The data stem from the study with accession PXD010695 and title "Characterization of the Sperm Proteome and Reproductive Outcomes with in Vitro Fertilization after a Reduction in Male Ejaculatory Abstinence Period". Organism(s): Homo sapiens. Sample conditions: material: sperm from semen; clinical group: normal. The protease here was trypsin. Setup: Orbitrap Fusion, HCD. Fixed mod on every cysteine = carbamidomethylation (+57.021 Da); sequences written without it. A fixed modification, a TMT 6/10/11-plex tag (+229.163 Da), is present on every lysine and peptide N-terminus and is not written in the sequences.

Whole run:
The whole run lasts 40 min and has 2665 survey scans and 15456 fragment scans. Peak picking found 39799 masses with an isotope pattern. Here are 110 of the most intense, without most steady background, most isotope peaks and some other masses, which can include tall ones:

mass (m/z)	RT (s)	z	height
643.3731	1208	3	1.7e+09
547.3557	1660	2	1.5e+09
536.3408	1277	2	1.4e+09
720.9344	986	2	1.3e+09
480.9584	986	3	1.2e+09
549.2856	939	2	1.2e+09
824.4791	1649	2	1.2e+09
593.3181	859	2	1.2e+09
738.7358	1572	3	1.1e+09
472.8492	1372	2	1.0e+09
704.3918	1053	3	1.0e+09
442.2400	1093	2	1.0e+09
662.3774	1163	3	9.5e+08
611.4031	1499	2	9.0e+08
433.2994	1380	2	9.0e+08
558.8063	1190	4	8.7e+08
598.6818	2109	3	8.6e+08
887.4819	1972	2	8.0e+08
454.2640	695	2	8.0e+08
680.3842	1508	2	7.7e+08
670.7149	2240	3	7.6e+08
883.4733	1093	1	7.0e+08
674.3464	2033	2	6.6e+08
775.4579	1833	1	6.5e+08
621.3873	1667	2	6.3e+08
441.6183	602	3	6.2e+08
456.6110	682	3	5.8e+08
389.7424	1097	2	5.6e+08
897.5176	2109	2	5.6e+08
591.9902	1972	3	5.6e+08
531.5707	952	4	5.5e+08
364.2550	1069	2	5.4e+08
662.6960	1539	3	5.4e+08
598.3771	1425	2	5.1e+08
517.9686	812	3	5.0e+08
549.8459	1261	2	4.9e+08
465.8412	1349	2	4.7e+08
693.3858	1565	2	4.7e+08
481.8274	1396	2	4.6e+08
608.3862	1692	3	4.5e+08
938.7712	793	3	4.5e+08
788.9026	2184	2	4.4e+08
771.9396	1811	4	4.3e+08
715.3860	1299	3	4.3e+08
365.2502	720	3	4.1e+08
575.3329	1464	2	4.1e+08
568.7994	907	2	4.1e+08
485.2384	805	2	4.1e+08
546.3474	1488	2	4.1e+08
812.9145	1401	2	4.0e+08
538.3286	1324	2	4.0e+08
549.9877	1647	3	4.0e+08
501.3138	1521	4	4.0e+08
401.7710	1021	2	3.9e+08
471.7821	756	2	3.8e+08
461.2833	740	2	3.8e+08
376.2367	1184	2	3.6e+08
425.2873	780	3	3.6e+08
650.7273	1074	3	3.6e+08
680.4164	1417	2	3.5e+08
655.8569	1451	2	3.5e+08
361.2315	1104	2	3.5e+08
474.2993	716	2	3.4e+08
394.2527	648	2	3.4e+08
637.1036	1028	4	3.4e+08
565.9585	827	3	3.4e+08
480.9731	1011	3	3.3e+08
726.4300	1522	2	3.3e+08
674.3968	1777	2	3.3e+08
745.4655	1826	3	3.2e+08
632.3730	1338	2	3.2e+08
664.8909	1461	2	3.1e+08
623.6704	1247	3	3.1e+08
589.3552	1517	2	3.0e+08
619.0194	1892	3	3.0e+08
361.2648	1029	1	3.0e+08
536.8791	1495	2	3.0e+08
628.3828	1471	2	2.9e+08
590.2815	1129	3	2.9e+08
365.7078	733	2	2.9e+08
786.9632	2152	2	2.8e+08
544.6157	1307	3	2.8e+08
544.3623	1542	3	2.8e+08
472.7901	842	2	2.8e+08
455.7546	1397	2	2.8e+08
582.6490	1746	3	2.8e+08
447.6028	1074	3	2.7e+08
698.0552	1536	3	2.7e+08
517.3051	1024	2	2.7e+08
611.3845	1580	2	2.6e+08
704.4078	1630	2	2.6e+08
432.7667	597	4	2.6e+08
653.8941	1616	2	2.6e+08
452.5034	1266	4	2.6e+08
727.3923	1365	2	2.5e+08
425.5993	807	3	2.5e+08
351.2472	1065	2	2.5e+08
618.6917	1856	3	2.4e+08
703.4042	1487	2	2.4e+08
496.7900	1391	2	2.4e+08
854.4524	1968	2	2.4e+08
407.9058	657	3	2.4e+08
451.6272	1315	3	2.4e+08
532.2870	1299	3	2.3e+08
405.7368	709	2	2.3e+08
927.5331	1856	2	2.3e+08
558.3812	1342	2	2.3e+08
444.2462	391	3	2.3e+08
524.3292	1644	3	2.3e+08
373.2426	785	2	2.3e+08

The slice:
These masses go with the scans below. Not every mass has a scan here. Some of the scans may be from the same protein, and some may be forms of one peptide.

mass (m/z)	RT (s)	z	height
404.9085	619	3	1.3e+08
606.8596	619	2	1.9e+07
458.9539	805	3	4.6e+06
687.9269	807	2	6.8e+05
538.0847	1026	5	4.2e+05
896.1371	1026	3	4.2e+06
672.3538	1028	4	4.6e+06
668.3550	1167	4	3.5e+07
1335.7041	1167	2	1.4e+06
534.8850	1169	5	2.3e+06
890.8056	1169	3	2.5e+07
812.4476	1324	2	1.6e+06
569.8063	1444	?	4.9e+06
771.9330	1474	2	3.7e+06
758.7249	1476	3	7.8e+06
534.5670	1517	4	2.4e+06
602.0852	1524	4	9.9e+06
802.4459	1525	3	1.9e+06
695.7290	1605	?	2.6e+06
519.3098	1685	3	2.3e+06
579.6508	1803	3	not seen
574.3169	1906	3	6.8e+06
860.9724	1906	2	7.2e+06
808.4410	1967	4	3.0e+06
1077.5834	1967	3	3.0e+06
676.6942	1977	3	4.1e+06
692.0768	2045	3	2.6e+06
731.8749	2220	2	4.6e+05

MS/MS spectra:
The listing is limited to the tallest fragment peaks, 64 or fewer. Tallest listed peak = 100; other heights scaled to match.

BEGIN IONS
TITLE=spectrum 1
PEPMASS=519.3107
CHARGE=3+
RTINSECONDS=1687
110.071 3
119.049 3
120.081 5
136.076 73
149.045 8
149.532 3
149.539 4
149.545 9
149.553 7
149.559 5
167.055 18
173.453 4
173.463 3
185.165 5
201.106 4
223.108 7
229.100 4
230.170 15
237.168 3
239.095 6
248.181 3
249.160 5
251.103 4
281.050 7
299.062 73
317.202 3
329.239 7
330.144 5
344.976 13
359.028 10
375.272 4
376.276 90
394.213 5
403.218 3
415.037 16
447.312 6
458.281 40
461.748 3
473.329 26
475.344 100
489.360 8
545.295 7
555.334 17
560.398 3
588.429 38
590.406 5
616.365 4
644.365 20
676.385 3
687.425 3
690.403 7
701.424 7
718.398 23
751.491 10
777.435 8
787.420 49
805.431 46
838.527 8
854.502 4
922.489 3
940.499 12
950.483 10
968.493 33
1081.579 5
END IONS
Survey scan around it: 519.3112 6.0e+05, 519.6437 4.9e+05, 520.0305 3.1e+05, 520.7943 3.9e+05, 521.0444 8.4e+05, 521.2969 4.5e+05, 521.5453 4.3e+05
Annotation: 376.28: y1, 475.34: y2, 588.43: y3, 751.49: y4, 838.53: y5, 329.24: b1, 458.28: b2, 555.33: b3, 718.40: b4, 805.43: b5, 968.49: b6, 1081.58: b7, 787.42: b5-H2O, 950.48: b6-H2O, 690.40: a4, 777.44: a5, 940.50: a6, 223.11: int(YS-CO), 251.10: int(YS), 136.08: Imm-Y, 230.17: tag ion
Top hit: VEPYSYLVK
Conf.: firm
Protein: E3 ubiquitin-protein ligase TRIM36 (TRIM36, Q9NQ86)

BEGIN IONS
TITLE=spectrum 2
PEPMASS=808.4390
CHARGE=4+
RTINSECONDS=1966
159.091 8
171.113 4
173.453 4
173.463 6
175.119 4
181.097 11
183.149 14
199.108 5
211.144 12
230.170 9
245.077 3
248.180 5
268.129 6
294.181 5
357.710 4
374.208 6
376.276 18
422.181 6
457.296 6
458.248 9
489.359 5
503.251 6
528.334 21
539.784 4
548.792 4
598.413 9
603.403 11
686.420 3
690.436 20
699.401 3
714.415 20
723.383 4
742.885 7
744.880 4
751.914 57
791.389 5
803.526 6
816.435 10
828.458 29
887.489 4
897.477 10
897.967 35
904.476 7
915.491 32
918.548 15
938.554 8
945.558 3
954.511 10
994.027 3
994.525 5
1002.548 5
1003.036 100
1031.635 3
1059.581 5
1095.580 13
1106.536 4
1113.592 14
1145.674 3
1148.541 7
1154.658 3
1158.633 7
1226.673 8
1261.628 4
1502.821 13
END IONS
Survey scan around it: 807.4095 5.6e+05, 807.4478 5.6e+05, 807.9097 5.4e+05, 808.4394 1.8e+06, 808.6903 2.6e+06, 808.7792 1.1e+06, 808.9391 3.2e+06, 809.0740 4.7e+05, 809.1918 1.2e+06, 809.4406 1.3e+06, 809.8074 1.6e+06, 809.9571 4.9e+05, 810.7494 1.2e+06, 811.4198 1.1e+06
Annotation: 175.12: y1, 422.18: y3, 1502.82: y11, 751.91: y11(2+), 816.44: y12(2+), 897.97: y13(2+), 954.51: y14(2+), 1003.04: y15(2+), 1059.58: y16(2+), 1158.63: y18(2+), 457.30: b2, 528.33: b3, 714.42: b4, 828.46: b5, 915.49: b6, 1113.59: b8, 1226.67: b9, 994.03: y15-H2O(2+), 897.48: b6-H2O, 994.53: b7-H2O, 1095.58: b8-H2O, 686.42: a4, 887.49: a6, 171.11: int(GL), 181.10: int(PT-H2O), 183.15: int(LP-CO), 199.11: int(PT), 211.14: int(LP), 374.21: int(PIY), 503.25: int(PIYE), 159.09: Imm-W, 230.17: tag ion
Top hit: INAWNSPTLPIYEPGLKEVVESCR
Conf.: firm
Protein: UDP-glucose 6-dehydrogenase (UGDH, O60701)

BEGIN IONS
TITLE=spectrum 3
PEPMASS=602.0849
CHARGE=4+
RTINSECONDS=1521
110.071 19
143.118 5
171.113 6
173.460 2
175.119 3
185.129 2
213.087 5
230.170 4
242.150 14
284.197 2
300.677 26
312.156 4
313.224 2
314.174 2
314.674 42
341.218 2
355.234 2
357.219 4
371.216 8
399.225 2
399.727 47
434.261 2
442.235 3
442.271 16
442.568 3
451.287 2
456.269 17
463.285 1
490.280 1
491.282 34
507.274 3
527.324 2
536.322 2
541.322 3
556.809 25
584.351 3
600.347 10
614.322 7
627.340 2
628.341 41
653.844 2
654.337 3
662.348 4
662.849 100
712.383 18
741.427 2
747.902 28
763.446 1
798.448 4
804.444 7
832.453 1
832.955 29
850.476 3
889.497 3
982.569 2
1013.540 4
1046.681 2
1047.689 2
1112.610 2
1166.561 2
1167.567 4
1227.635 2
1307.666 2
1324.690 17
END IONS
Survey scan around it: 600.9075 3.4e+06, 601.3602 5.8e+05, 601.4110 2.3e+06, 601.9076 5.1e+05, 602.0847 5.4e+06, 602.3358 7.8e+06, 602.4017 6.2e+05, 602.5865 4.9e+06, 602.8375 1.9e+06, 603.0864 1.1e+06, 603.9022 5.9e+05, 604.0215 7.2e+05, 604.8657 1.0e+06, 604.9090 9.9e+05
Annotation: 175.12: y1, 763.45: y4, 850.48: y5, 1013.54: y6, 507.27: y6(2+), 1112.61: y7, 556.81: y7(2+), 1227.64: y8, 614.32: y8(2+), 1324.69: y9, 662.85: y9(2+), 442.24: y9(3+), 712.38: y10(2+), 747.90: y11(2+), 804.44: y12(2+), 832.96: y13(2+), 889.50: y14(2+), 434.26: b2, 491.28: b3, 628.34: b4, 314.67: b4(2+), 741.43: b5, 371.22: b5(2+), 798.45: b6, 399.73: b6(2+), 456.27: b7(2+), 982.57: b8, 541.32: b9(2+), 1307.67: y9-NH3, 653.84: y9-H2O(2+), 654.34: y9-NH3(2+), 463.29: a3, 600.35: a4, 143.12: int(IG-CO), 171.11: int(IG), 185.13: int(IA), 213.09: int(PD), 242.15: int(GIA), 284.20: int(IGI), 312.16: int(VPD), 341.22: int(GIAV), 355.23: int(IGIA), 110.07: Imm-H, 230.17: tag ion, 442.57: y9(3+) M+1
Top hit: GFGHIGIAVPDVYSACKR
Conf.: firm
Protein: Lactoylglutathione lyase (GLO1, Q04760)

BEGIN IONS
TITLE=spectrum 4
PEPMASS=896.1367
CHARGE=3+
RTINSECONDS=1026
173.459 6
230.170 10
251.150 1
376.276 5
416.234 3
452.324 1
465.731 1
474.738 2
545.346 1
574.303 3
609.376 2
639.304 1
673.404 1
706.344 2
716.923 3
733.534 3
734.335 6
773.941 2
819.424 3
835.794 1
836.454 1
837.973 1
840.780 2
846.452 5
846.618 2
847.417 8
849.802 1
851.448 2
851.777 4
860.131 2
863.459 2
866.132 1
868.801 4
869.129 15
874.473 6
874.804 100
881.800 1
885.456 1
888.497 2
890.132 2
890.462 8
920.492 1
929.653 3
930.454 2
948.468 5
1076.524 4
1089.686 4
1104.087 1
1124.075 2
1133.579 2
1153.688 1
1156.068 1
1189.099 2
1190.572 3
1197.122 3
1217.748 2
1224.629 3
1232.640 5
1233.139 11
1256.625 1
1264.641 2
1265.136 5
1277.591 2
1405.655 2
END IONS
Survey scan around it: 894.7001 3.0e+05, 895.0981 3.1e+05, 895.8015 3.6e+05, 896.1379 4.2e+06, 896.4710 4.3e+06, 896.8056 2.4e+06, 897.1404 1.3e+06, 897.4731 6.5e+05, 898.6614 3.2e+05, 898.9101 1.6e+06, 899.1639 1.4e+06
Annotation: 376.28: y1, 733.53: y2, 846.62: y3, 1153.69: y5, 920.49: y11(2+), 416.23: b2, 574.30: b4, 734.34: b5, 847.42: b6, 948.47: b7, 1076.52: b8, 1190.57: b9, 1277.59: b10, 1405.66: b11, 1156.07: b16(2+), 929.65: y4-CH4SO, 1089.69: y5-CH4SO, 1217.75: y6-CH4SO, 888.50: y11-CH4SO(2+), 930.45: b7-H2O, 706.34: a5, 819.42: a6, 874.80: prec-CH4SO(3+), 890.13: prec-H2O(3+), 890.46: prec-NH3(3+), 230.17: tag ion
Top hit: GEGTCITQNSQQCM[Oxidation]LKK
Conf.: firm
Protein: Acrosomal protein SP-10 (ACRV1, P26436)

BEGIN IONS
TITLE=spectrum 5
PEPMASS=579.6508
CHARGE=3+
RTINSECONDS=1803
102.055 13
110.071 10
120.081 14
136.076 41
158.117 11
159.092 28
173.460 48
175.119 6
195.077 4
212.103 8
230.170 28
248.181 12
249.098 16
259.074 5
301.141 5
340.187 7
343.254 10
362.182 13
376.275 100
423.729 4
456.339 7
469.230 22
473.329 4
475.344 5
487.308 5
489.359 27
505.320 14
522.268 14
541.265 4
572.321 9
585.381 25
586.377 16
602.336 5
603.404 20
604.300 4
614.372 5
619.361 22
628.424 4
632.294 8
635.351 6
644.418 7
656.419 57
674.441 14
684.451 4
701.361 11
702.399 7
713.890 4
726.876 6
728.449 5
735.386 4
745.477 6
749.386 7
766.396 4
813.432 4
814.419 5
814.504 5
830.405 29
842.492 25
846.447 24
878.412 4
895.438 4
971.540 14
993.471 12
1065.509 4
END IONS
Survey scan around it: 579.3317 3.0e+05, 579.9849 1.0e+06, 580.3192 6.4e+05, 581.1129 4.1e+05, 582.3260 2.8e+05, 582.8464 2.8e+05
Annotation: 376.28: y1, 505.32: y2, 619.36: y3, 766.40: y4, 895.44: y5, 541.27: y6(2+), 343.25: b1, 456.34: b2, 585.38: b3, 656.42: b4, 842.49: b5, 971.54: b6, 487.31: y2-H2O, 602.34: y3-NH3, 702.40: y4-CH4SO, 878.41: y5-NH3, 632.29: y8-H2O(2+), 628.42: a4, 814.50: a5, 102.06: Imm-E, 159.09: Imm-W, 230.17: tag ion
Top hit: ILEAWEM[Oxidation]NEK
Conf.: firm
Protein: Serine/threonine-protein phosphatase 6 regulatory subunit 3 (PPP6R3, Q5H9R7)

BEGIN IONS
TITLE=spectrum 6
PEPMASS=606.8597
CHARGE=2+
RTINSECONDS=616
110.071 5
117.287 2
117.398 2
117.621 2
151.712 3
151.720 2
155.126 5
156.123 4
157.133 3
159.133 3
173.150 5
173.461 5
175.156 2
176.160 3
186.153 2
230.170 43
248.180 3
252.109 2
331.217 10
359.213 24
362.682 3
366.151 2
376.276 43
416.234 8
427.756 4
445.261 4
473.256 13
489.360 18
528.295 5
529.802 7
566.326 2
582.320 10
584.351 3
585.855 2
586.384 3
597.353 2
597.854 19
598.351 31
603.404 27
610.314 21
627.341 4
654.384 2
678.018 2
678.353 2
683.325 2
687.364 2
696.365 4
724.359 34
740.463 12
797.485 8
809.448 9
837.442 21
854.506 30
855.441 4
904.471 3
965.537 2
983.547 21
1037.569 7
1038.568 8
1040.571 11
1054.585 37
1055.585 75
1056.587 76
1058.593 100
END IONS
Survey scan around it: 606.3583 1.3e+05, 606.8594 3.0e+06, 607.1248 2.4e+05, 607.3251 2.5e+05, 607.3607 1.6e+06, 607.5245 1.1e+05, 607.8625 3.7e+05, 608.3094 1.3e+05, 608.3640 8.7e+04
Annotation: 376.28: y1, 489.36: y2, 603.40: y3, 740.46: y4, 797.49: y5, 854.51: y6, 427.76: y6(2+), 359.21: b1, 416.23: b2, 473.26: b3, 610.31: b4, 724.36: b5, 362.68: b5(2+), 837.44: b6, 331.22: a1, 445.26: a3, 582.32: a4, 696.37: a5, 809.45: a6, 597.85: prec-H2O(2+), 598.35: prec-NH3(2+), 252.11: int(HN), 366.15: int(GGHN), 110.07: Imm-H, 230.17: tag ion
Top hit: EGGHNIK
Conf.: firm
Protein: Serine protease inhibitor Kazal-type 2 (SPINK2, P20155)

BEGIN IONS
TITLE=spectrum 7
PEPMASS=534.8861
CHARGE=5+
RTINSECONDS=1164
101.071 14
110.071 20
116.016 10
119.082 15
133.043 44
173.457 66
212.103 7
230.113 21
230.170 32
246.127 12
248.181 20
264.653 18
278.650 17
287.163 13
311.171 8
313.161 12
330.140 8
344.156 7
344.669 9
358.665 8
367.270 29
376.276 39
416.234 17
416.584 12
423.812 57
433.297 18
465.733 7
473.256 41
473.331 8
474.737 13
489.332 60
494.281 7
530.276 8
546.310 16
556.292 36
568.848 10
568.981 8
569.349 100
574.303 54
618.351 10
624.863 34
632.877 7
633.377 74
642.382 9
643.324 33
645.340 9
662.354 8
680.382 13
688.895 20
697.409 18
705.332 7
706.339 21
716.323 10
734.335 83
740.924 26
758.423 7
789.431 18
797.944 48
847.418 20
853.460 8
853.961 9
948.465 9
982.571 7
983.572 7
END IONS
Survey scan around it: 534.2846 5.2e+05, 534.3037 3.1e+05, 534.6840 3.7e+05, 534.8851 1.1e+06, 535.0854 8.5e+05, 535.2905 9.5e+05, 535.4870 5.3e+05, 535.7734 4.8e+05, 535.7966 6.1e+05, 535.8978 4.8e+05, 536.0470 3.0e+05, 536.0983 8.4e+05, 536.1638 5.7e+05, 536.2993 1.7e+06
Relative to scan 4, the neutral mass is about 15.99 Da lighter. The peaks in common include that scan's b2, b4, b5, b6, b7 and y1.
Annotation: 376.28: y1, 367.27: y2(2+), 423.81: y3(2+), 489.33: y4(2+), 569.35: y5(2+), 633.38: y6(2+), 697.41: y7(2+), 740.92: y8(2+), 494.28: y8(3+), 797.94: y9(2+), 416.23: b2, 473.26: b3, 574.30: b4, 734.34: b5, 847.42: b6, 948.47: b7, 624.86: y6-NH3(2+), 688.90: y7-NH3(2+), 789.43: y9-NH3(2+), 853.46: y10-NH3(2+), 556.29: b4-H2O, 716.32: b5-H2O, 546.31: a4, 706.34: a5, 212.10: int(TQ-H2O), 230.11: int(TQ), 330.14: int(QNS), 344.16: int(TQN), 101.07: Imm-Q, 133.04: Imm-C(cam), 230.17: tag ion, 853.96: y10-NH3(2+) M+1
Top hit: GEGTCITQNSQQCMLKK
Conf.: firm
Protein: Acrosomal protein SP-10 (ACRV1, P26436)

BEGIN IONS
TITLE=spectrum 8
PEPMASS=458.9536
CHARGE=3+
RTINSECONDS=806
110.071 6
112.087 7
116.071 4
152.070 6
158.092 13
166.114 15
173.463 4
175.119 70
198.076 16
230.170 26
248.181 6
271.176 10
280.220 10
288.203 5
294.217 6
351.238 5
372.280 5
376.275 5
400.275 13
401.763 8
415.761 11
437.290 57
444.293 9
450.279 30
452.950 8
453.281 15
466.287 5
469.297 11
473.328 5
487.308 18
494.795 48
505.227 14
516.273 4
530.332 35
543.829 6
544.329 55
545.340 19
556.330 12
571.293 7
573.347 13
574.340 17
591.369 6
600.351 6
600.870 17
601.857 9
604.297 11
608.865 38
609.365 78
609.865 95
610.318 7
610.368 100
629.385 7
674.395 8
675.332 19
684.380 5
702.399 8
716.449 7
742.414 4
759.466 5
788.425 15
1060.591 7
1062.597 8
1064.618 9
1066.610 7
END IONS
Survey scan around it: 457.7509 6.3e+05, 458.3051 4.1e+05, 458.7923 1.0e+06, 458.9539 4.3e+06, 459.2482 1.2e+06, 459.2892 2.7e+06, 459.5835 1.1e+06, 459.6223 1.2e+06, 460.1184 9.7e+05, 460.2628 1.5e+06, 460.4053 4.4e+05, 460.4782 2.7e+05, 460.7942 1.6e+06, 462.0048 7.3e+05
Annotation: 175.12: y1, 288.20: y2, 444.29: y4, 545.34: y5, 788.43: y7, 294.22: b1(2+), 351.24: b2(2+), 415.76: b3(2+), 466.29: b4(2+), 494.80: b5(2+), 544.33: b6(2+), 600.87: b7(2+), 158.09: y1-NH3, 271.18: y2-NH3, 452.95: prec-H2O(3+), 453.28: prec-NH3(3+), 112.09: Imm-R-NH3, 230.17: tag ion
Top hit: KNETGVLR
Conf.: firm
Protein: Cystatin-8 (CST8, O60676)

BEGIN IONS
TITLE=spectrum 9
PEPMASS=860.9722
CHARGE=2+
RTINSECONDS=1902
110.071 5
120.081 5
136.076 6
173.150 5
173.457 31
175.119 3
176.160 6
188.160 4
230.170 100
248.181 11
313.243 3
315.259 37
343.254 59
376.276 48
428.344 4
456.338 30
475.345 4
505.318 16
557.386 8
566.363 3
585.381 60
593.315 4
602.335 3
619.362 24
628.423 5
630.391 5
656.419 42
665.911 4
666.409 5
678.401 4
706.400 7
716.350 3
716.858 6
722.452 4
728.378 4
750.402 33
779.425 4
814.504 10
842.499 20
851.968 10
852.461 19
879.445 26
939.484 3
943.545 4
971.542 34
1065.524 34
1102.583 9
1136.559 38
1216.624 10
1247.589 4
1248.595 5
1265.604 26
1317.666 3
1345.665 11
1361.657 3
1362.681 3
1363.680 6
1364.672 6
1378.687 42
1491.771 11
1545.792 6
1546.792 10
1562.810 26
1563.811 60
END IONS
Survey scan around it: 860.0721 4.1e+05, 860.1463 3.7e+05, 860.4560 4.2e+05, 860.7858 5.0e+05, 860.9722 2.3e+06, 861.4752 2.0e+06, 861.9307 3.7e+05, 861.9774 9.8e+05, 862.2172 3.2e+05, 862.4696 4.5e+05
Relative to scan 5, the neutral mass is about 16.00 Da lighter. Shared peaks include scan 5's b2, b3, b4, b5, b6, y1, y2 and y3. Moved by the same mass: scan 5's y4 to 750.40, y5 to 879.45.
Annotation: 376.28: y1, 505.32: y2, 619.36: y3, 750.40: y4, 879.45: y5, 1065.52: y6, 1136.56: y7, 1265.60: y8, 1378.69: y9, 343.25: b1, 456.34: b2, 585.38: b3, 656.42: b4, 842.50: b5, 971.54: b6, 1102.58: b7, 1216.62: b8, 1345.67: b9, 602.34: y3-NH3, 1247.59: y8-H2O, 1361.66: y9-NH3, 315.26: a1, 428.34: a2, 557.39: a3, 628.42: a4, 814.50: a5, 943.55: a6, 1317.67: a9, 851.97: prec-H2O(2+), 852.46: prec-NH3(2+), 230.17: tag ion, 1248.60: y8-H2O M+1
Top hit: ILEAWEMNEK
Conf.: firm
Protein: Serine/threonine-protein phosphatase 6 regulatory subunit 3 (PPP6R3, Q5H9R7)
Looks chimeric with: EFSLPPCVDEKDVTYSYGLGSCVK/4 at m/z 860.19, with 475.35: y2, 593.32: b3, 706.40: b4, 779.43: y5, 1562.81: y12

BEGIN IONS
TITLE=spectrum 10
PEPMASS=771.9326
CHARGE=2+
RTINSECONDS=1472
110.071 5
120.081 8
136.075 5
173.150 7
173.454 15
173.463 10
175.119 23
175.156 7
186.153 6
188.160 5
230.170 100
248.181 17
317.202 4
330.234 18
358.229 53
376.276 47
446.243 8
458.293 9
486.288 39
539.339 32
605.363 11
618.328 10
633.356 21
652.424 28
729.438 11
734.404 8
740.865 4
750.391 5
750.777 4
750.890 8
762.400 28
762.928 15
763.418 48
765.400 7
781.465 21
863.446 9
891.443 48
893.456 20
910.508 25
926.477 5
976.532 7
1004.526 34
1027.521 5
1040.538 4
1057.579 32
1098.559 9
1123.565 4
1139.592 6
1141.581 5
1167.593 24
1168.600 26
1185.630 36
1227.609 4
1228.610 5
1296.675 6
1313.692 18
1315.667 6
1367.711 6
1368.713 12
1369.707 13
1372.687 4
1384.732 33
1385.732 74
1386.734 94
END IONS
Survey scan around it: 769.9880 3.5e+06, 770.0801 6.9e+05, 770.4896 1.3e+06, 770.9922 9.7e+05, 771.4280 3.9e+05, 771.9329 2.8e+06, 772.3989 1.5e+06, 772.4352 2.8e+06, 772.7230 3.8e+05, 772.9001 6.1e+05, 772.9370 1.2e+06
Annotation: 376.28: y1, 539.34: y2, 652.42: y3, 781.47: y4, 910.51: y5, 1057.58: y6, 1185.63: y7, 358.23: b1, 486.29: b2, 633.36: b3, 762.40: b4, 891.44: b5, 1004.53: b6, 1167.59: b7, 1168.60: y7-NH3, 330.23: a1, 458.29: a2, 605.36: a3, 734.40: a4, 863.45: a5, 976.53: a6, 1139.59: a7, 762.93: prec-H2O(2+), 763.42: prec-NH3(2+), 120.08: Imm-F, 136.08: Imm-Y, 230.17: tag ion
Top hit: QQFEELYK
Conf.: firm
Protein: Nucleoporin NUP188 (NUP188, Q5SRE5)
Looks chimeric with: SEATFQFTVER/2 at m/z 772.40, with 175.12: y1, 446.24: b2, 618.33: b4, 765.40: b5, 893.46: b6, 926.48: y7, 1027.52: y8, 1098.56: y9, 1141.58: b8, 1227.61: y10

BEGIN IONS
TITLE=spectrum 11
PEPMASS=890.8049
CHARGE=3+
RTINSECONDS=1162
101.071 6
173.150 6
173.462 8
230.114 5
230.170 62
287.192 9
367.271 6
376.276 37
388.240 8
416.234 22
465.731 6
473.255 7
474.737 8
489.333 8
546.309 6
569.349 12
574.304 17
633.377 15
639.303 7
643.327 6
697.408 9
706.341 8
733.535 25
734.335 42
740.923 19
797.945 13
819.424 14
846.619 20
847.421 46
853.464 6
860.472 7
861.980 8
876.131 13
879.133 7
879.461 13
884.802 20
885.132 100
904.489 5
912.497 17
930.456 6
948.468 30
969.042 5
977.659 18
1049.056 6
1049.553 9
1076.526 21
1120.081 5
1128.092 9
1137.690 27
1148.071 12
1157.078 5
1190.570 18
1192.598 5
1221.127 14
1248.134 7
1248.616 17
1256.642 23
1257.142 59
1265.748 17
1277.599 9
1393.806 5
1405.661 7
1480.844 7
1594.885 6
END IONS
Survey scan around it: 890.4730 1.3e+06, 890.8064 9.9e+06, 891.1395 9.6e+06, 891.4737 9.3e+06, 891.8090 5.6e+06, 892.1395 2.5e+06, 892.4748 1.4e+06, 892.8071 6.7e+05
The same neutral mass as scan 7, in a different charge state and at about the same time. The peaks in common include scan 7's y1, y2(2+), y4(2+), y5(2+), y6(2+), y7(2+), y8(2+) and y9(2+).
Annotation: 376.28: y1, 733.54: y2, 367.27: y2(2+), 846.62: y3, 977.66: y4, 489.33: y4(2+), 1137.69: y5, 569.35: y5(2+), 1265.75: y6, 633.38: y6(2+), 1393.81: y7, 697.41: y7(2+), 1480.84: y8, 740.92: y8(2+), 1594.89: y9, 797.95: y9(2+), 861.98: y10(2+), 912.50: y11(2+), 969.04: y12(2+), 1049.06: y13(2+), 1128.09: y15(2+), 287.19: b1, 416.23: b2, 473.26: b3, 574.30: b4, 734.34: b5, 847.42: b6, 948.47: b7, 1076.53: b8, 1190.57: b9, 1277.60: b10, 1405.66: b11, 1148.07: b16(2+), 853.46: y10-NH3(2+), 930.46: b7-H2O, 388.24: a2, 546.31: a4, 706.34: a5, 819.42: a6, 884.80: prec-H2O(3+), 885.13: prec-NH3(3+), 230.11: int(TQ), 101.07: Imm-Q, 230.17: tag ion, 1049.55: y13(2+) M+1
Top hit: GEGTCITQNSQQCMLKK
Conf.: firm
Protein: Acrosomal protein SP-10 (ACRV1, P26436)

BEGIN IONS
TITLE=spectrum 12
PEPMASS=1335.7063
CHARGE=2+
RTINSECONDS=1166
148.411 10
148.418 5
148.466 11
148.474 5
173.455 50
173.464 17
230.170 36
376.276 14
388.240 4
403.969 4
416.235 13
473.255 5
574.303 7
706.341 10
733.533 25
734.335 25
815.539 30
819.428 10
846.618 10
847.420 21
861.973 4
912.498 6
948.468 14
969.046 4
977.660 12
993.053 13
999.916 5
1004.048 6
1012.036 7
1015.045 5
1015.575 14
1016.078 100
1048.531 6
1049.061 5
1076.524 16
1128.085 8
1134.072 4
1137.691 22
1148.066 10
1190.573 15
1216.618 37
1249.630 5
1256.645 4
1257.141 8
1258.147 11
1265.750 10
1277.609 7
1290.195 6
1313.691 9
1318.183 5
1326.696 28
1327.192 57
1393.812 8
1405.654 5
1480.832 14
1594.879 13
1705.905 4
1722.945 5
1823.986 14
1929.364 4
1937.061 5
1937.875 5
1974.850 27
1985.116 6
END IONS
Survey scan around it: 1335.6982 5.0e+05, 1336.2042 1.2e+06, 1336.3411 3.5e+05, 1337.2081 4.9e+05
The same neutral mass as scan 7, at another charge and at about the same time. Shared peaks include scan 7's b2, b3, b4, b5, b6, b7 and y1.
Annotation: 376.28: y1, 733.53: y2, 846.62: y3, 977.66: y4, 1137.69: y5, 1265.75: y6, 1393.81: y7, 1480.83: y8, 1594.88: y9, 1722.95: y10, 861.97: y10(2+), 1823.99: y11, 912.50: y11(2+), 1937.06: y12, 969.05: y12(2+), 1049.06: y13(2+), 1128.09: y15(2+), 416.24: b2, 473.26: b3, 574.30: b4, 734.34: b5, 847.42: b6, 948.47: b7, 1076.52: b8, 1190.57: b9, 1277.61: b10, 1405.65: b11, 1937.88: b15, 1148.07: b16(2+), 1705.91: y10-NH3, 388.24: a2, 706.34: a5, 819.43: a6, 1048.53: a8, 1326.70: prec-H2O(2+), 1327.19: prec-NH3(2+), 230.17: tag ion
Top hit: GEGTCITQNSQQCMLKK
Conf.: firm
Protein: Acrosomal protein SP-10 (ACRV1, P26436)

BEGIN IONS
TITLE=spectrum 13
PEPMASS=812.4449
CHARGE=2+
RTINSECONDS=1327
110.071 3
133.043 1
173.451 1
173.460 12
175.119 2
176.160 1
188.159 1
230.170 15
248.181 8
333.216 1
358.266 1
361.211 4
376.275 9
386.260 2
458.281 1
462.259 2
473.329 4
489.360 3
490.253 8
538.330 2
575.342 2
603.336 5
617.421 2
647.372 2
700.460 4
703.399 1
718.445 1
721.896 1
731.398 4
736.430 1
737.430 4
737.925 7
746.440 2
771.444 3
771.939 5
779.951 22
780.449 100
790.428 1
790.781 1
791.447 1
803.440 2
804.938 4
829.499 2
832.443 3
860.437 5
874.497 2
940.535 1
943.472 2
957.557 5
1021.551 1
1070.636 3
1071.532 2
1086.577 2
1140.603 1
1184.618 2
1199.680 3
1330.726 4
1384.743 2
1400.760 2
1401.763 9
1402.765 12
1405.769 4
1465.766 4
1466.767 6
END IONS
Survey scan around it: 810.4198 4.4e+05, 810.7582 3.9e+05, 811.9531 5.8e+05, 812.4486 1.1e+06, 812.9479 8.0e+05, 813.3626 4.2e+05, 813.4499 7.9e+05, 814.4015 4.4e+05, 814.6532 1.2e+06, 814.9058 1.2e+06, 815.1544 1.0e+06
Annotation: 376.28: y1, 489.36: y2, 617.42: y3, 1021.55: y6, 361.21: b1, 490.25: b2, 603.34: b3, 731.40: b4, 860.44: b5, 358.27: y1-H2O, 700.46: y4-CH4SO, 746.44: y4-H2O, 829.50: y5-CH4SO, 957.56: y6-CH4SO, 1070.64: y7-CH4SO, 1199.68: y8-CH4SO, 943.47: b6-CH4SO, 1071.53: b7-CH4SO, 1184.62: b8-CH4SO, 333.22: a1, 462.26: a2, 575.34: a3, 703.40: a4, 832.44: a5, 780.45: prec-CH4SO(2+), 803.44: prec-H2O(2+), 230.17: tag ion
Top hit: MEIQEM[Oxidation]QLK
Conf.: tentative
Alternative assignments: MELQEM[Oxidation]QLK - speculative
Mass alone cannot separate the I and L versions.
Protein: Isoform 2 of Tropomyosin alpha-4 chain (TPM4, P67936-2) (or a close relative)

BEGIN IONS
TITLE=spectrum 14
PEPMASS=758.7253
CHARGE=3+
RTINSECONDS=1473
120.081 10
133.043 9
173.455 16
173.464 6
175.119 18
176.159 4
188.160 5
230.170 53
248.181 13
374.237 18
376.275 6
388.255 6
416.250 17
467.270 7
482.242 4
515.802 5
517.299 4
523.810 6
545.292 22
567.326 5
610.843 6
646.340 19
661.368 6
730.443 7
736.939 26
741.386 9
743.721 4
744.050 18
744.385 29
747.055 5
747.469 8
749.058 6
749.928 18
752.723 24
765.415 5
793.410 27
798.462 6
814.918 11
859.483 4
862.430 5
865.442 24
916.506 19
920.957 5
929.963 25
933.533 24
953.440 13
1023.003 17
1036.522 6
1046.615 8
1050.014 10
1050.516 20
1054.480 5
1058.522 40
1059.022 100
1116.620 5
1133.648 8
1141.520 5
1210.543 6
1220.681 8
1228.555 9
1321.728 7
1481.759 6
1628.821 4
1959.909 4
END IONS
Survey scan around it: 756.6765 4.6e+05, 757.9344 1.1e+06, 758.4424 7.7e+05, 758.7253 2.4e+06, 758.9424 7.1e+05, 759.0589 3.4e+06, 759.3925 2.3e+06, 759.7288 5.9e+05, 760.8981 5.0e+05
Annotation: 175.12: y1, 747.47: y4, 374.24: y4(2+), 933.53: y6, 467.27: y6(2+), 1046.62: y7, 523.81: y7(2+), 1133.65: y8, 567.33: y8(2+), 1220.68: y9, 610.84: y9(2+), 1321.73: y10, 661.37: y10(2+), 1481.76: y11, 741.39: y11(2+), 1628.82: y12, 814.92: y12(2+), 865.44: y13(2+), 929.96: y14(2+), 416.25: b1, 545.29: b2, 646.34: b3, 793.41: b4, 953.44: b5, 1054.48: b6, 1141.52: b7, 1228.56: b8, 730.44: y4-NH3, 859.48: y5-NH3, 916.51: y6-NH3, 1116.62: y8-NH3, 920.96: y14-H2O(2+), 1210.54: b8-H2O, 388.26: a1, 517.30: a2, 765.42: a4, 752.72: prec-H2O(3+), 120.08: Imm-F, 133.04: Imm-C(cam), 230.17: tag ion
Top hit: WETFCTSSLGETNKR
Conf.: firm
Protein: Serine/threonine-protein phosphatase 6 regulatory subunit 3 (PPP6R3, Q5H9R7)

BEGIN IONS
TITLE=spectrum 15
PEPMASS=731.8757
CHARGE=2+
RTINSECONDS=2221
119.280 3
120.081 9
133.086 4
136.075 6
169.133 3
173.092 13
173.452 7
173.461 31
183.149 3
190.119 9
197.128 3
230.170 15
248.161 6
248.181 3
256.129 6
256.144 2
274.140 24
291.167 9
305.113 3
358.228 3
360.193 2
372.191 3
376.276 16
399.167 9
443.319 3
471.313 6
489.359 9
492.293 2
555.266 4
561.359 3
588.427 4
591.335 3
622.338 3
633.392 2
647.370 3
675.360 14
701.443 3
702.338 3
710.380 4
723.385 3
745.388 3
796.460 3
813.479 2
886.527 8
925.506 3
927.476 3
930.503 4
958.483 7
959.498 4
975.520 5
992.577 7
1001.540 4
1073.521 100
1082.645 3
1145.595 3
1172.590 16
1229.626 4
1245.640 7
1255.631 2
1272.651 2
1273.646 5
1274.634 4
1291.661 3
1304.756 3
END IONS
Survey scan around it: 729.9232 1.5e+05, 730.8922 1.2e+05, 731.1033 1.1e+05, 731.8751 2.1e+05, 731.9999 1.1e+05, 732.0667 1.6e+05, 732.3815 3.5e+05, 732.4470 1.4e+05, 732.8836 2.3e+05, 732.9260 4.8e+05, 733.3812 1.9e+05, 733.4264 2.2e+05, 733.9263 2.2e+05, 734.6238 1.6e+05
Annotation: none
Top hit: no reliable match

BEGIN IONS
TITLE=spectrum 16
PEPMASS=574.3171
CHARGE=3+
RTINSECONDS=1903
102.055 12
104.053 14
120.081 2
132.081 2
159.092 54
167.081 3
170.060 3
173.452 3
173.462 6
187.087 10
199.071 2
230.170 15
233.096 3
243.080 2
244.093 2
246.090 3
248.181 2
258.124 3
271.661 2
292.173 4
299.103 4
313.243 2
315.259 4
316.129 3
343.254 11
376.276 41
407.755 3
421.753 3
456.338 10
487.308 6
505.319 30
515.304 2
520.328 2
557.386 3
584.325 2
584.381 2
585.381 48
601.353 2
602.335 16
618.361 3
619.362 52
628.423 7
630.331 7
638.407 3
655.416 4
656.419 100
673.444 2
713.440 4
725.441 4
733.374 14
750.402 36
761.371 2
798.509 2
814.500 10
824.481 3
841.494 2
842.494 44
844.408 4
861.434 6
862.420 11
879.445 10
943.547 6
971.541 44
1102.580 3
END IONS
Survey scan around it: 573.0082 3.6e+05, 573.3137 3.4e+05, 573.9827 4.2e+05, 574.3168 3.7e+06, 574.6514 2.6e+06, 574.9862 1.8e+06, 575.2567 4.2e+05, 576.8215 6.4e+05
Same neutral mass as scan 9, in a different charge state and at about the same time. The peaks in common include that scan's b5, b6, b7, y1, y2, y3, y4 and y5.
Annotation: 376.28: y1, 505.32: y2, 619.36: y3, 750.40: y4, 879.45: y5, 343.25: b1, 456.34: b2, 585.38: b3, 656.42: b4, 842.49: b5, 971.54: b6, 1102.58: b7, 487.31: y2-H2O, 601.35: y3-H2O, 602.34: y3-NH3, 733.37: y4-NH3, 861.43: y5-H2O, 862.42: y5-NH3, 638.41: b4-H2O, 824.48: b5-H2O, 315.26: a1, 557.39: a3, 628.42: a4, 814.50: a5, 943.55: a6, 244.09: int(NE), 246.09: int(MN), 258.12: int(AW), 316.13: int(WE), 102.06: Imm-E, 104.05: Imm-M, 159.09: Imm-W, 230.17: tag ion
Top hit: ILEAWEMNEK
Conf.: firm
Protein: Serine/threonine-protein phosphatase 6 regulatory subunit 3 (PPP6R3, Q5H9R7)

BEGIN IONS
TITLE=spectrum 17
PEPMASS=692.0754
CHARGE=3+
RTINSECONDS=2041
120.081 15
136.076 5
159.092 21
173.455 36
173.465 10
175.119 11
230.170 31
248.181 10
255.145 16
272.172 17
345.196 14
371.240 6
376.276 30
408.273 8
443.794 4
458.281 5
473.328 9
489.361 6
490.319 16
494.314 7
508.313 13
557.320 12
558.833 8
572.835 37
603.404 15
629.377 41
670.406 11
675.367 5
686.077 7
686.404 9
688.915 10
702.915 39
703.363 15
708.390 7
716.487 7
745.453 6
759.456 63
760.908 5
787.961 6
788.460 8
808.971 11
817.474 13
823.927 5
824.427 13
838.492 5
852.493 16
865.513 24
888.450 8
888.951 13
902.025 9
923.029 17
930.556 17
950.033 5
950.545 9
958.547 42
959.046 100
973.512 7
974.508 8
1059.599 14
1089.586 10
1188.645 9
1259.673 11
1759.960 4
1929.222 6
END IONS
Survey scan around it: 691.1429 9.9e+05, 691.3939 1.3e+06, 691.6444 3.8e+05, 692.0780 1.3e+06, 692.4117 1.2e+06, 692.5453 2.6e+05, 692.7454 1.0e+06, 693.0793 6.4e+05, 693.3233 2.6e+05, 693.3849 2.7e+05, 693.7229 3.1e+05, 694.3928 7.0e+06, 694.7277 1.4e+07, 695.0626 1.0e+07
Annotation: 175.12: y1, 272.17: y2, 371.24: y3, 557.32: y4, 670.41: y5, 817.47: y6, 930.56: y7, 1059.60: y8, 1188.65: y9, 1259.67: y10, 808.97: y11(2+), 865.51: y12(2+), 345.20: b1, 458.28: b2, 408.27: b3(2+), 443.79: b4(2+), 508.31: b5(2+), 572.84: b6(2+), 629.38: b7(2+), 702.92: b8(2+), 759.46: b9(2+), 852.49: b10(2+), 902.03: b11(2+), 950.55: b12(2+), 255.15: y2-NH3, 686.08: prec-H2O(3+), 686.40: prec-NH3(3+), 120.08: Imm-F, 159.09: Imm-W, 230.17: tag ion
Top hit: DIKAEELFLWVPR
Conf.: firm
Protein: Actin-histidine N-methyltransferase (SETD3, Q86TU7)

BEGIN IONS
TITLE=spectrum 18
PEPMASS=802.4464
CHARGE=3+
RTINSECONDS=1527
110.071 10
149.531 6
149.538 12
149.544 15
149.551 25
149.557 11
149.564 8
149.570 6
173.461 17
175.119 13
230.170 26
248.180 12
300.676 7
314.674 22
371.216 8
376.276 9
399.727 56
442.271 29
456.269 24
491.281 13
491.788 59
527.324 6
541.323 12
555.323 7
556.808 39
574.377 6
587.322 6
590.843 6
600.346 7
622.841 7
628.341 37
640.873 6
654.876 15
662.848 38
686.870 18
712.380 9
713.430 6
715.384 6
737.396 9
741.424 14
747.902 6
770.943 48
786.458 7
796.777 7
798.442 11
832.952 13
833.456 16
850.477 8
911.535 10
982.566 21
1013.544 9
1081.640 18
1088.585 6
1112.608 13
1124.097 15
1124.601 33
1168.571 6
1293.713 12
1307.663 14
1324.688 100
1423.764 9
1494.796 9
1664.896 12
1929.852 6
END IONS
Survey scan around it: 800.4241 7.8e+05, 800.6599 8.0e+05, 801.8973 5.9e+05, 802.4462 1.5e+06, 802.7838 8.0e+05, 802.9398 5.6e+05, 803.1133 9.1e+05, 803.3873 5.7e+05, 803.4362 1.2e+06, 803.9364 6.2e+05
Same neutral mass as scan 3, in a different charge state and at about the same time. Shared peaks include that scan's y6, y7, y7(2+), y9, y9(2+), y10(2+), y11(2+) and y13(2+).
Annotation: 175.12: y1, 850.48: y5, 1013.54: y6, 1112.61: y7, 556.81: y7(2+), 1324.69: y9, 662.85: y9(2+), 1423.76: y10, 712.38: y10(2+), 1494.80: y11, 747.90: y11(2+), 1664.90: y13, 832.95: y13(2+), 491.28: b3, 628.34: b4, 314.67: b4(2+), 741.42: b5, 371.22: b5(2+), 798.44: b6, 399.73: b6(2+), 911.54: b7, 456.27: b7(2+), 982.57: b8, 491.79: b8(2+), 1081.64: b9, 541.32: b9(2+), 1293.71: b11, 833.46: y5-NH3, 1307.66: y9-NH3, 600.35: a4, 713.43: a5, 110.07: Imm-H, 230.17: tag ion
Top hit: GFGHIGIAVPDVYSACKR
Conf.: firm
Protein: Lactoylglutathione lyase (GLO1, Q04760)

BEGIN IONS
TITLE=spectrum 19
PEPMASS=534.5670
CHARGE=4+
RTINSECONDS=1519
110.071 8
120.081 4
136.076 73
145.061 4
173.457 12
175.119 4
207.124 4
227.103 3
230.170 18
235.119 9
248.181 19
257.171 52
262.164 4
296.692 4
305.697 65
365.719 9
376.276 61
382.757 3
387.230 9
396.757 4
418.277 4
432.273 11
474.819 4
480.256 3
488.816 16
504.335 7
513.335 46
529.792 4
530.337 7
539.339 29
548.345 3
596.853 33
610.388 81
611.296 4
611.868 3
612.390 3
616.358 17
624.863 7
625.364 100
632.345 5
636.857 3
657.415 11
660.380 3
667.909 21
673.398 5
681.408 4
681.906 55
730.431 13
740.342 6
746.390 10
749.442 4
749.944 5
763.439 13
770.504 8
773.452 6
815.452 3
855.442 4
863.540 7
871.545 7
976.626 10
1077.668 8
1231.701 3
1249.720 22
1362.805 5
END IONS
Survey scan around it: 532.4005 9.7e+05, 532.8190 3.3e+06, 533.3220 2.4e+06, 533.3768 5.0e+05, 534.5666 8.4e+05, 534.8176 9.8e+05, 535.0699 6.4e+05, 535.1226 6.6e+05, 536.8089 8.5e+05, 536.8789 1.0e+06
Annotation: 376.28: y1, 262.16: y2(2+), 660.38: y3, 773.45: y4, 387.23: y4(2+), 480.26: y6(2+), 529.79: y7(2+), 1077.67: b8, 539.34: b8(2+), 1362.81: b11, 681.91: b11(2+), 530.34: b8-H2O(2+), 673.40: b11-NH3(2+), 110.07: Imm-H, 230.17: tag ion
Top hit: IVHILSNAVGEIHM[Oxidation]K
Conf.: good
Protein: Amyloid-beta A4 precursor protein-binding family A member 1 (APBA1, Q02410)
Looks chimeric with: ISGLGLTPEQK/3 at m/z 534.33, with 504.34: y2, 657.42: b5, 730.43: y4, 770.50: b6, 871.55: b7

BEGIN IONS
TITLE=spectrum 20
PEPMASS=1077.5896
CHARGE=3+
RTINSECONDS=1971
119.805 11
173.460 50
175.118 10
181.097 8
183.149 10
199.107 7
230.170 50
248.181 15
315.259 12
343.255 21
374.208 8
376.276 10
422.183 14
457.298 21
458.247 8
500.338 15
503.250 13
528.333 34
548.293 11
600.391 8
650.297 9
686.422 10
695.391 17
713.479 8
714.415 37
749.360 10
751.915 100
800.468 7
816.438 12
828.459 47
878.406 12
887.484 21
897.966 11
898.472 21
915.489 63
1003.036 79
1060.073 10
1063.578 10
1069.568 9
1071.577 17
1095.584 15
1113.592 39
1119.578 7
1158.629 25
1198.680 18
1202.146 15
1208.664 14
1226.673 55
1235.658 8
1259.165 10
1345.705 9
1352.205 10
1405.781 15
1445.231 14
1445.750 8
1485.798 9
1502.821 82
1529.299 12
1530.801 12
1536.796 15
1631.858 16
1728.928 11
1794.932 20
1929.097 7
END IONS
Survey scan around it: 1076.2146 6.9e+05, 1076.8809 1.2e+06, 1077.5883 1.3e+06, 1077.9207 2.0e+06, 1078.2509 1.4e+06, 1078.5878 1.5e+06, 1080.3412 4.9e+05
Same neutral mass as scan 2, at another charge and at about the same time. Shared peaks include that scan's y1, y3, y11, y11(2+), y12(2+), y13(2+), y15(2+) and y18(2+).
Annotation: 175.12: y1, 422.18: y3, 650.30: y5, 749.36: y6, 878.41: y7, 1235.66: y8, 1405.78: y10, 1502.82: y11, 751.92: y11(2+), 1631.86: y12, 816.44: y12(2+), 1794.93: y13, 897.97: y13(2+), 1003.04: y15(2+), 1158.63: y18(2+), 1202.15: y19(2+), 1259.17: y20(2+), 1352.21: y21(2+), 343.26: b1, 457.30: b2, 528.33: b3, 714.42: b4, 828.46: b5, 915.49: b6, 1113.59: b8, 1226.67: b9, 1728.93: b13, 1485.80: y11-NH3, 898.47: b6-NH3, 1095.58: b8-H2O, 1208.66: b9-H2O, 315.26: a1, 500.34: a3, 686.42: a4, 800.47: a5, 1198.68: a9, 1071.58: prec-H2O(3+), 181.10: int(PT-H2O), 199.11: int(PT), 374.21: int(PIY), 503.25: int(PIYE), 600.39: int(LKE), 230.17: tag ion
Top hit: INAWNSPTLPIYEPGLKEVVESCR
Conf.: good
Protein: UDP-glucose 6-dehydrogenase (UGDH, O60701)

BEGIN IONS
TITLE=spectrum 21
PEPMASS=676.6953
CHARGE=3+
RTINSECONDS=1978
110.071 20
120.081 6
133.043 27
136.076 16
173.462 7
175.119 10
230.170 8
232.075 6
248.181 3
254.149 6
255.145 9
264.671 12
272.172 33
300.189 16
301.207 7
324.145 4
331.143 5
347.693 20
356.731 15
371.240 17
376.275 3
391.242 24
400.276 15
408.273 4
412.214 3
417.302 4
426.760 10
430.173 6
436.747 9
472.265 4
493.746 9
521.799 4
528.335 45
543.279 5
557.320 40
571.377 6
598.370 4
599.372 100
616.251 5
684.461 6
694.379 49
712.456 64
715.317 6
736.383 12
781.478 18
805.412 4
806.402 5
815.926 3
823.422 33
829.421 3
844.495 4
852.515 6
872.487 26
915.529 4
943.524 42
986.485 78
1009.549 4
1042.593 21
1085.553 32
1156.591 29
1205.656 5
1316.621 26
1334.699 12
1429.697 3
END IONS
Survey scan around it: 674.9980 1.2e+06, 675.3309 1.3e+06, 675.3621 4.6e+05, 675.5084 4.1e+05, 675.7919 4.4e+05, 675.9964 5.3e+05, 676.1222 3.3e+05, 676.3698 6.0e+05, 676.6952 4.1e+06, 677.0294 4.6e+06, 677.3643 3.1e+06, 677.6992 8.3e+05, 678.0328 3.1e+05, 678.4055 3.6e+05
Annotation: 175.12: y1, 272.17: y2, 371.24: y3, 557.32: y4, 694.38: y5, 347.69: y5(2+), 823.42: y6, 412.21: y6(2+), 986.49: y7, 493.75: y7(2+), 1085.55: y8, 543.28: y8(2+), 1156.59: y9, 1316.62: y10, 1429.70: y11, 301.21: b1, 400.28: b2, 528.34: b3, 599.37: b4, 712.46: b5, 872.49: b6, 943.52: b7, 1042.59: b8, 1205.66: b9, 1334.70: b10, 736.38: b11(2+), 829.42: b12(2+), 255.15: y2-NH3, 805.41: y6-H2O, 806.40: y6-NH3, 571.38: a4, 684.46: a5, 844.50: a6, 915.53: a7, 232.08: int(CA), 324.15: int(HW), 331.14: int(CAV), 430.17: int(YEH), 616.25: int(YEHW), 110.07: Imm-H, 133.04: Imm-C(cam), 136.08: Imm-Y, 230.17: tag ion
Top hit: AVQALCAVYEHWVPR
Conf.: firm
Protein: UDP-glucose 6-dehydrogenase (UGDH, O60701)

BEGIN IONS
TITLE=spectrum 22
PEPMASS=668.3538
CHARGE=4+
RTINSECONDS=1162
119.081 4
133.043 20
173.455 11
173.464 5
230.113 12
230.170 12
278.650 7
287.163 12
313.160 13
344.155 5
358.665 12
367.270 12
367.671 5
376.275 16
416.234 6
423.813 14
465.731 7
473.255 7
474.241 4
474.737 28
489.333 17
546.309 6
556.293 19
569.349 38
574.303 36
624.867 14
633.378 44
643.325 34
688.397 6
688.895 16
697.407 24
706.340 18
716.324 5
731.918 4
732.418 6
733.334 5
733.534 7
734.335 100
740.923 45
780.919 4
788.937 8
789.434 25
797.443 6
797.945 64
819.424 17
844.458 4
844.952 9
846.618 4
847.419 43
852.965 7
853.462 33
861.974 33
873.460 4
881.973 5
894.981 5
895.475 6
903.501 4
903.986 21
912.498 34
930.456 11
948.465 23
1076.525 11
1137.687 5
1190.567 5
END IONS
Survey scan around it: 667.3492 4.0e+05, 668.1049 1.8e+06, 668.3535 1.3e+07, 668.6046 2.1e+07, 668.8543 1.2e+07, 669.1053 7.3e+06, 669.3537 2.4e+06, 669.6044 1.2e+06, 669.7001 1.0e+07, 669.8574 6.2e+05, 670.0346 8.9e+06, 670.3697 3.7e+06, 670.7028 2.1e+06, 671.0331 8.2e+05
The same neutral mass as scan 11, in a different charge state and at about the same time. Shared peaks include scan 11's y5, y5(2+), y6(2+), y7(2+), y8(2+), y9(2+), y10(2+) and y11(2+).
Annotation: 376.28: y1, 733.53: y2, 367.27: y2(2+), 846.62: y3, 423.81: y3(2+), 489.33: y4(2+), 1137.69: y5, 569.35: y5(2+), 633.38: y6(2+), 697.41: y7(2+), 740.92: y8(2+), 797.95: y9(2+), 861.97: y10(2+), 912.50: y11(2+), 416.23: b2, 473.26: b3, 574.30: b4, 734.34: b5, 847.42: b6, 948.47: b7, 1076.53: b8, 1190.57: b9, 624.87: y6-NH3(2+), 688.90: y7-NH3(2+), 731.92: y8-H2O(2+), 788.94: y9-H2O(2+), 789.43: y9-NH3(2+), 852.97: y10-H2O(2+), 853.46: y10-NH3(2+), 903.99: y11-NH3(2+), 556.29: b4-H2O, 716.32: b5-H2O, 930.46: b7-H2O, 546.31: a4, 706.34: a5, 819.42: a6, 230.11: int(TQ), 344.16: int(TQN), 133.04: Imm-C(cam), 230.17: tag ion, 732.42: y8-H2O(2+) M+1
Top hit: GEGTCITQNSQQCMLKK
Conf.: firm
Protein: Acrosomal protein SP-10 (ACRV1, P26436)

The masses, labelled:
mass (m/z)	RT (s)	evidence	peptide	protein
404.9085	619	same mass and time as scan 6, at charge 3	EGGHNIK	SPINK2
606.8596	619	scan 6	EGGHNIK	SPINK2
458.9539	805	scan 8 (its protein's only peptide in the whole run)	KNETGVLR	CST8 (rests on one peptide)
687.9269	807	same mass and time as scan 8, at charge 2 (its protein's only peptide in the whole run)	KNETGVLR	CST8 (rests on one peptide)
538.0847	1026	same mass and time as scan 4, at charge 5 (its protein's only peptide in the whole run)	GEGTCITQNSQQCM[Oxidation]LKK	ACRV1 (rests on one peptide)
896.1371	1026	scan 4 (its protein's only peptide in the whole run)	GEGTCITQNSQQCM[Oxidation]LKK	ACRV1 (rests on one peptide)
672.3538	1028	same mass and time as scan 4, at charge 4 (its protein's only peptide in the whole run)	GEGTCITQNSQQCM[Oxidation]LKK	ACRV1 (rests on one peptide)
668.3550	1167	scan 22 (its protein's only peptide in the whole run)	GEGTCITQNSQQCMLKK	ACRV1 (rests on one peptide)
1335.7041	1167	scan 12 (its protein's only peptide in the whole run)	GEGTCITQNSQQCMLKK	ACRV1 (rests on one peptide)
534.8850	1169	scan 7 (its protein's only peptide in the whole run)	GEGTCITQNSQQCMLKK	ACRV1 (rests on one peptide)
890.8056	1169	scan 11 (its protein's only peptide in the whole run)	GEGTCITQNSQQCMLKK	ACRV1 (rests on one peptide)
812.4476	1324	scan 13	MEIQEM[Oxidation]QLK (I or L uncertain)	TPM4 (or a close relative)
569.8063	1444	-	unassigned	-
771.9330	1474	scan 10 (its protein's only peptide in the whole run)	QQFEELYK	NUP188 (rests on one peptide)
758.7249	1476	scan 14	WETFCTSSLGETNKR	PPP6R3
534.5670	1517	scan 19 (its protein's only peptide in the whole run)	IVHILSNAVGEIHM[Oxidation]K	APBA1 (rests on one peptide)
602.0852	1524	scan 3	GFGHIGIAVPDVYSACKR	GLO1
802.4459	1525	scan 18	GFGHIGIAVPDVYSACKR	GLO1
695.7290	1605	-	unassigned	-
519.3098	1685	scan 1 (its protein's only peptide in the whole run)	VEPYSYLVK	TRIM36 (rests on one peptide)
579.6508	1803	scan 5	ILEAWEM[Oxidation]NEK	PPP6R3
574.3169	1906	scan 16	ILEAWEMNEK	PPP6R3
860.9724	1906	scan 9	ILEAWEMNEK	PPP6R3
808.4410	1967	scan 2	INAWNSPTLPIYEPGLKEVVESCR	UGDH
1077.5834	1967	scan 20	INAWNSPTLPIYEPGLKEVVESCR	UGDH
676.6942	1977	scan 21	AVQALCAVYEHWVPR	UGDH
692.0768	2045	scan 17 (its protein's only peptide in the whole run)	DIKAEELFLWVPR	SETD3 (rests on one peptide)
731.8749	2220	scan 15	unassigned	-

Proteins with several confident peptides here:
- Scans 2, 20 and 21: 2 peptides of UDP-glucose 6-dehydrogenase (UGDH, O60701). These scans cover residues 42-65 and 191-205 of its 494 residues.
- Scans 5, 9, 14 and 16: 2 peptides of Serine/threonine-protein phosphatase 6 regulatory subunit 3 (PPP6R3, Q5H9R7). These scans cover residues 437-446 and 496-510 of its 873 residues.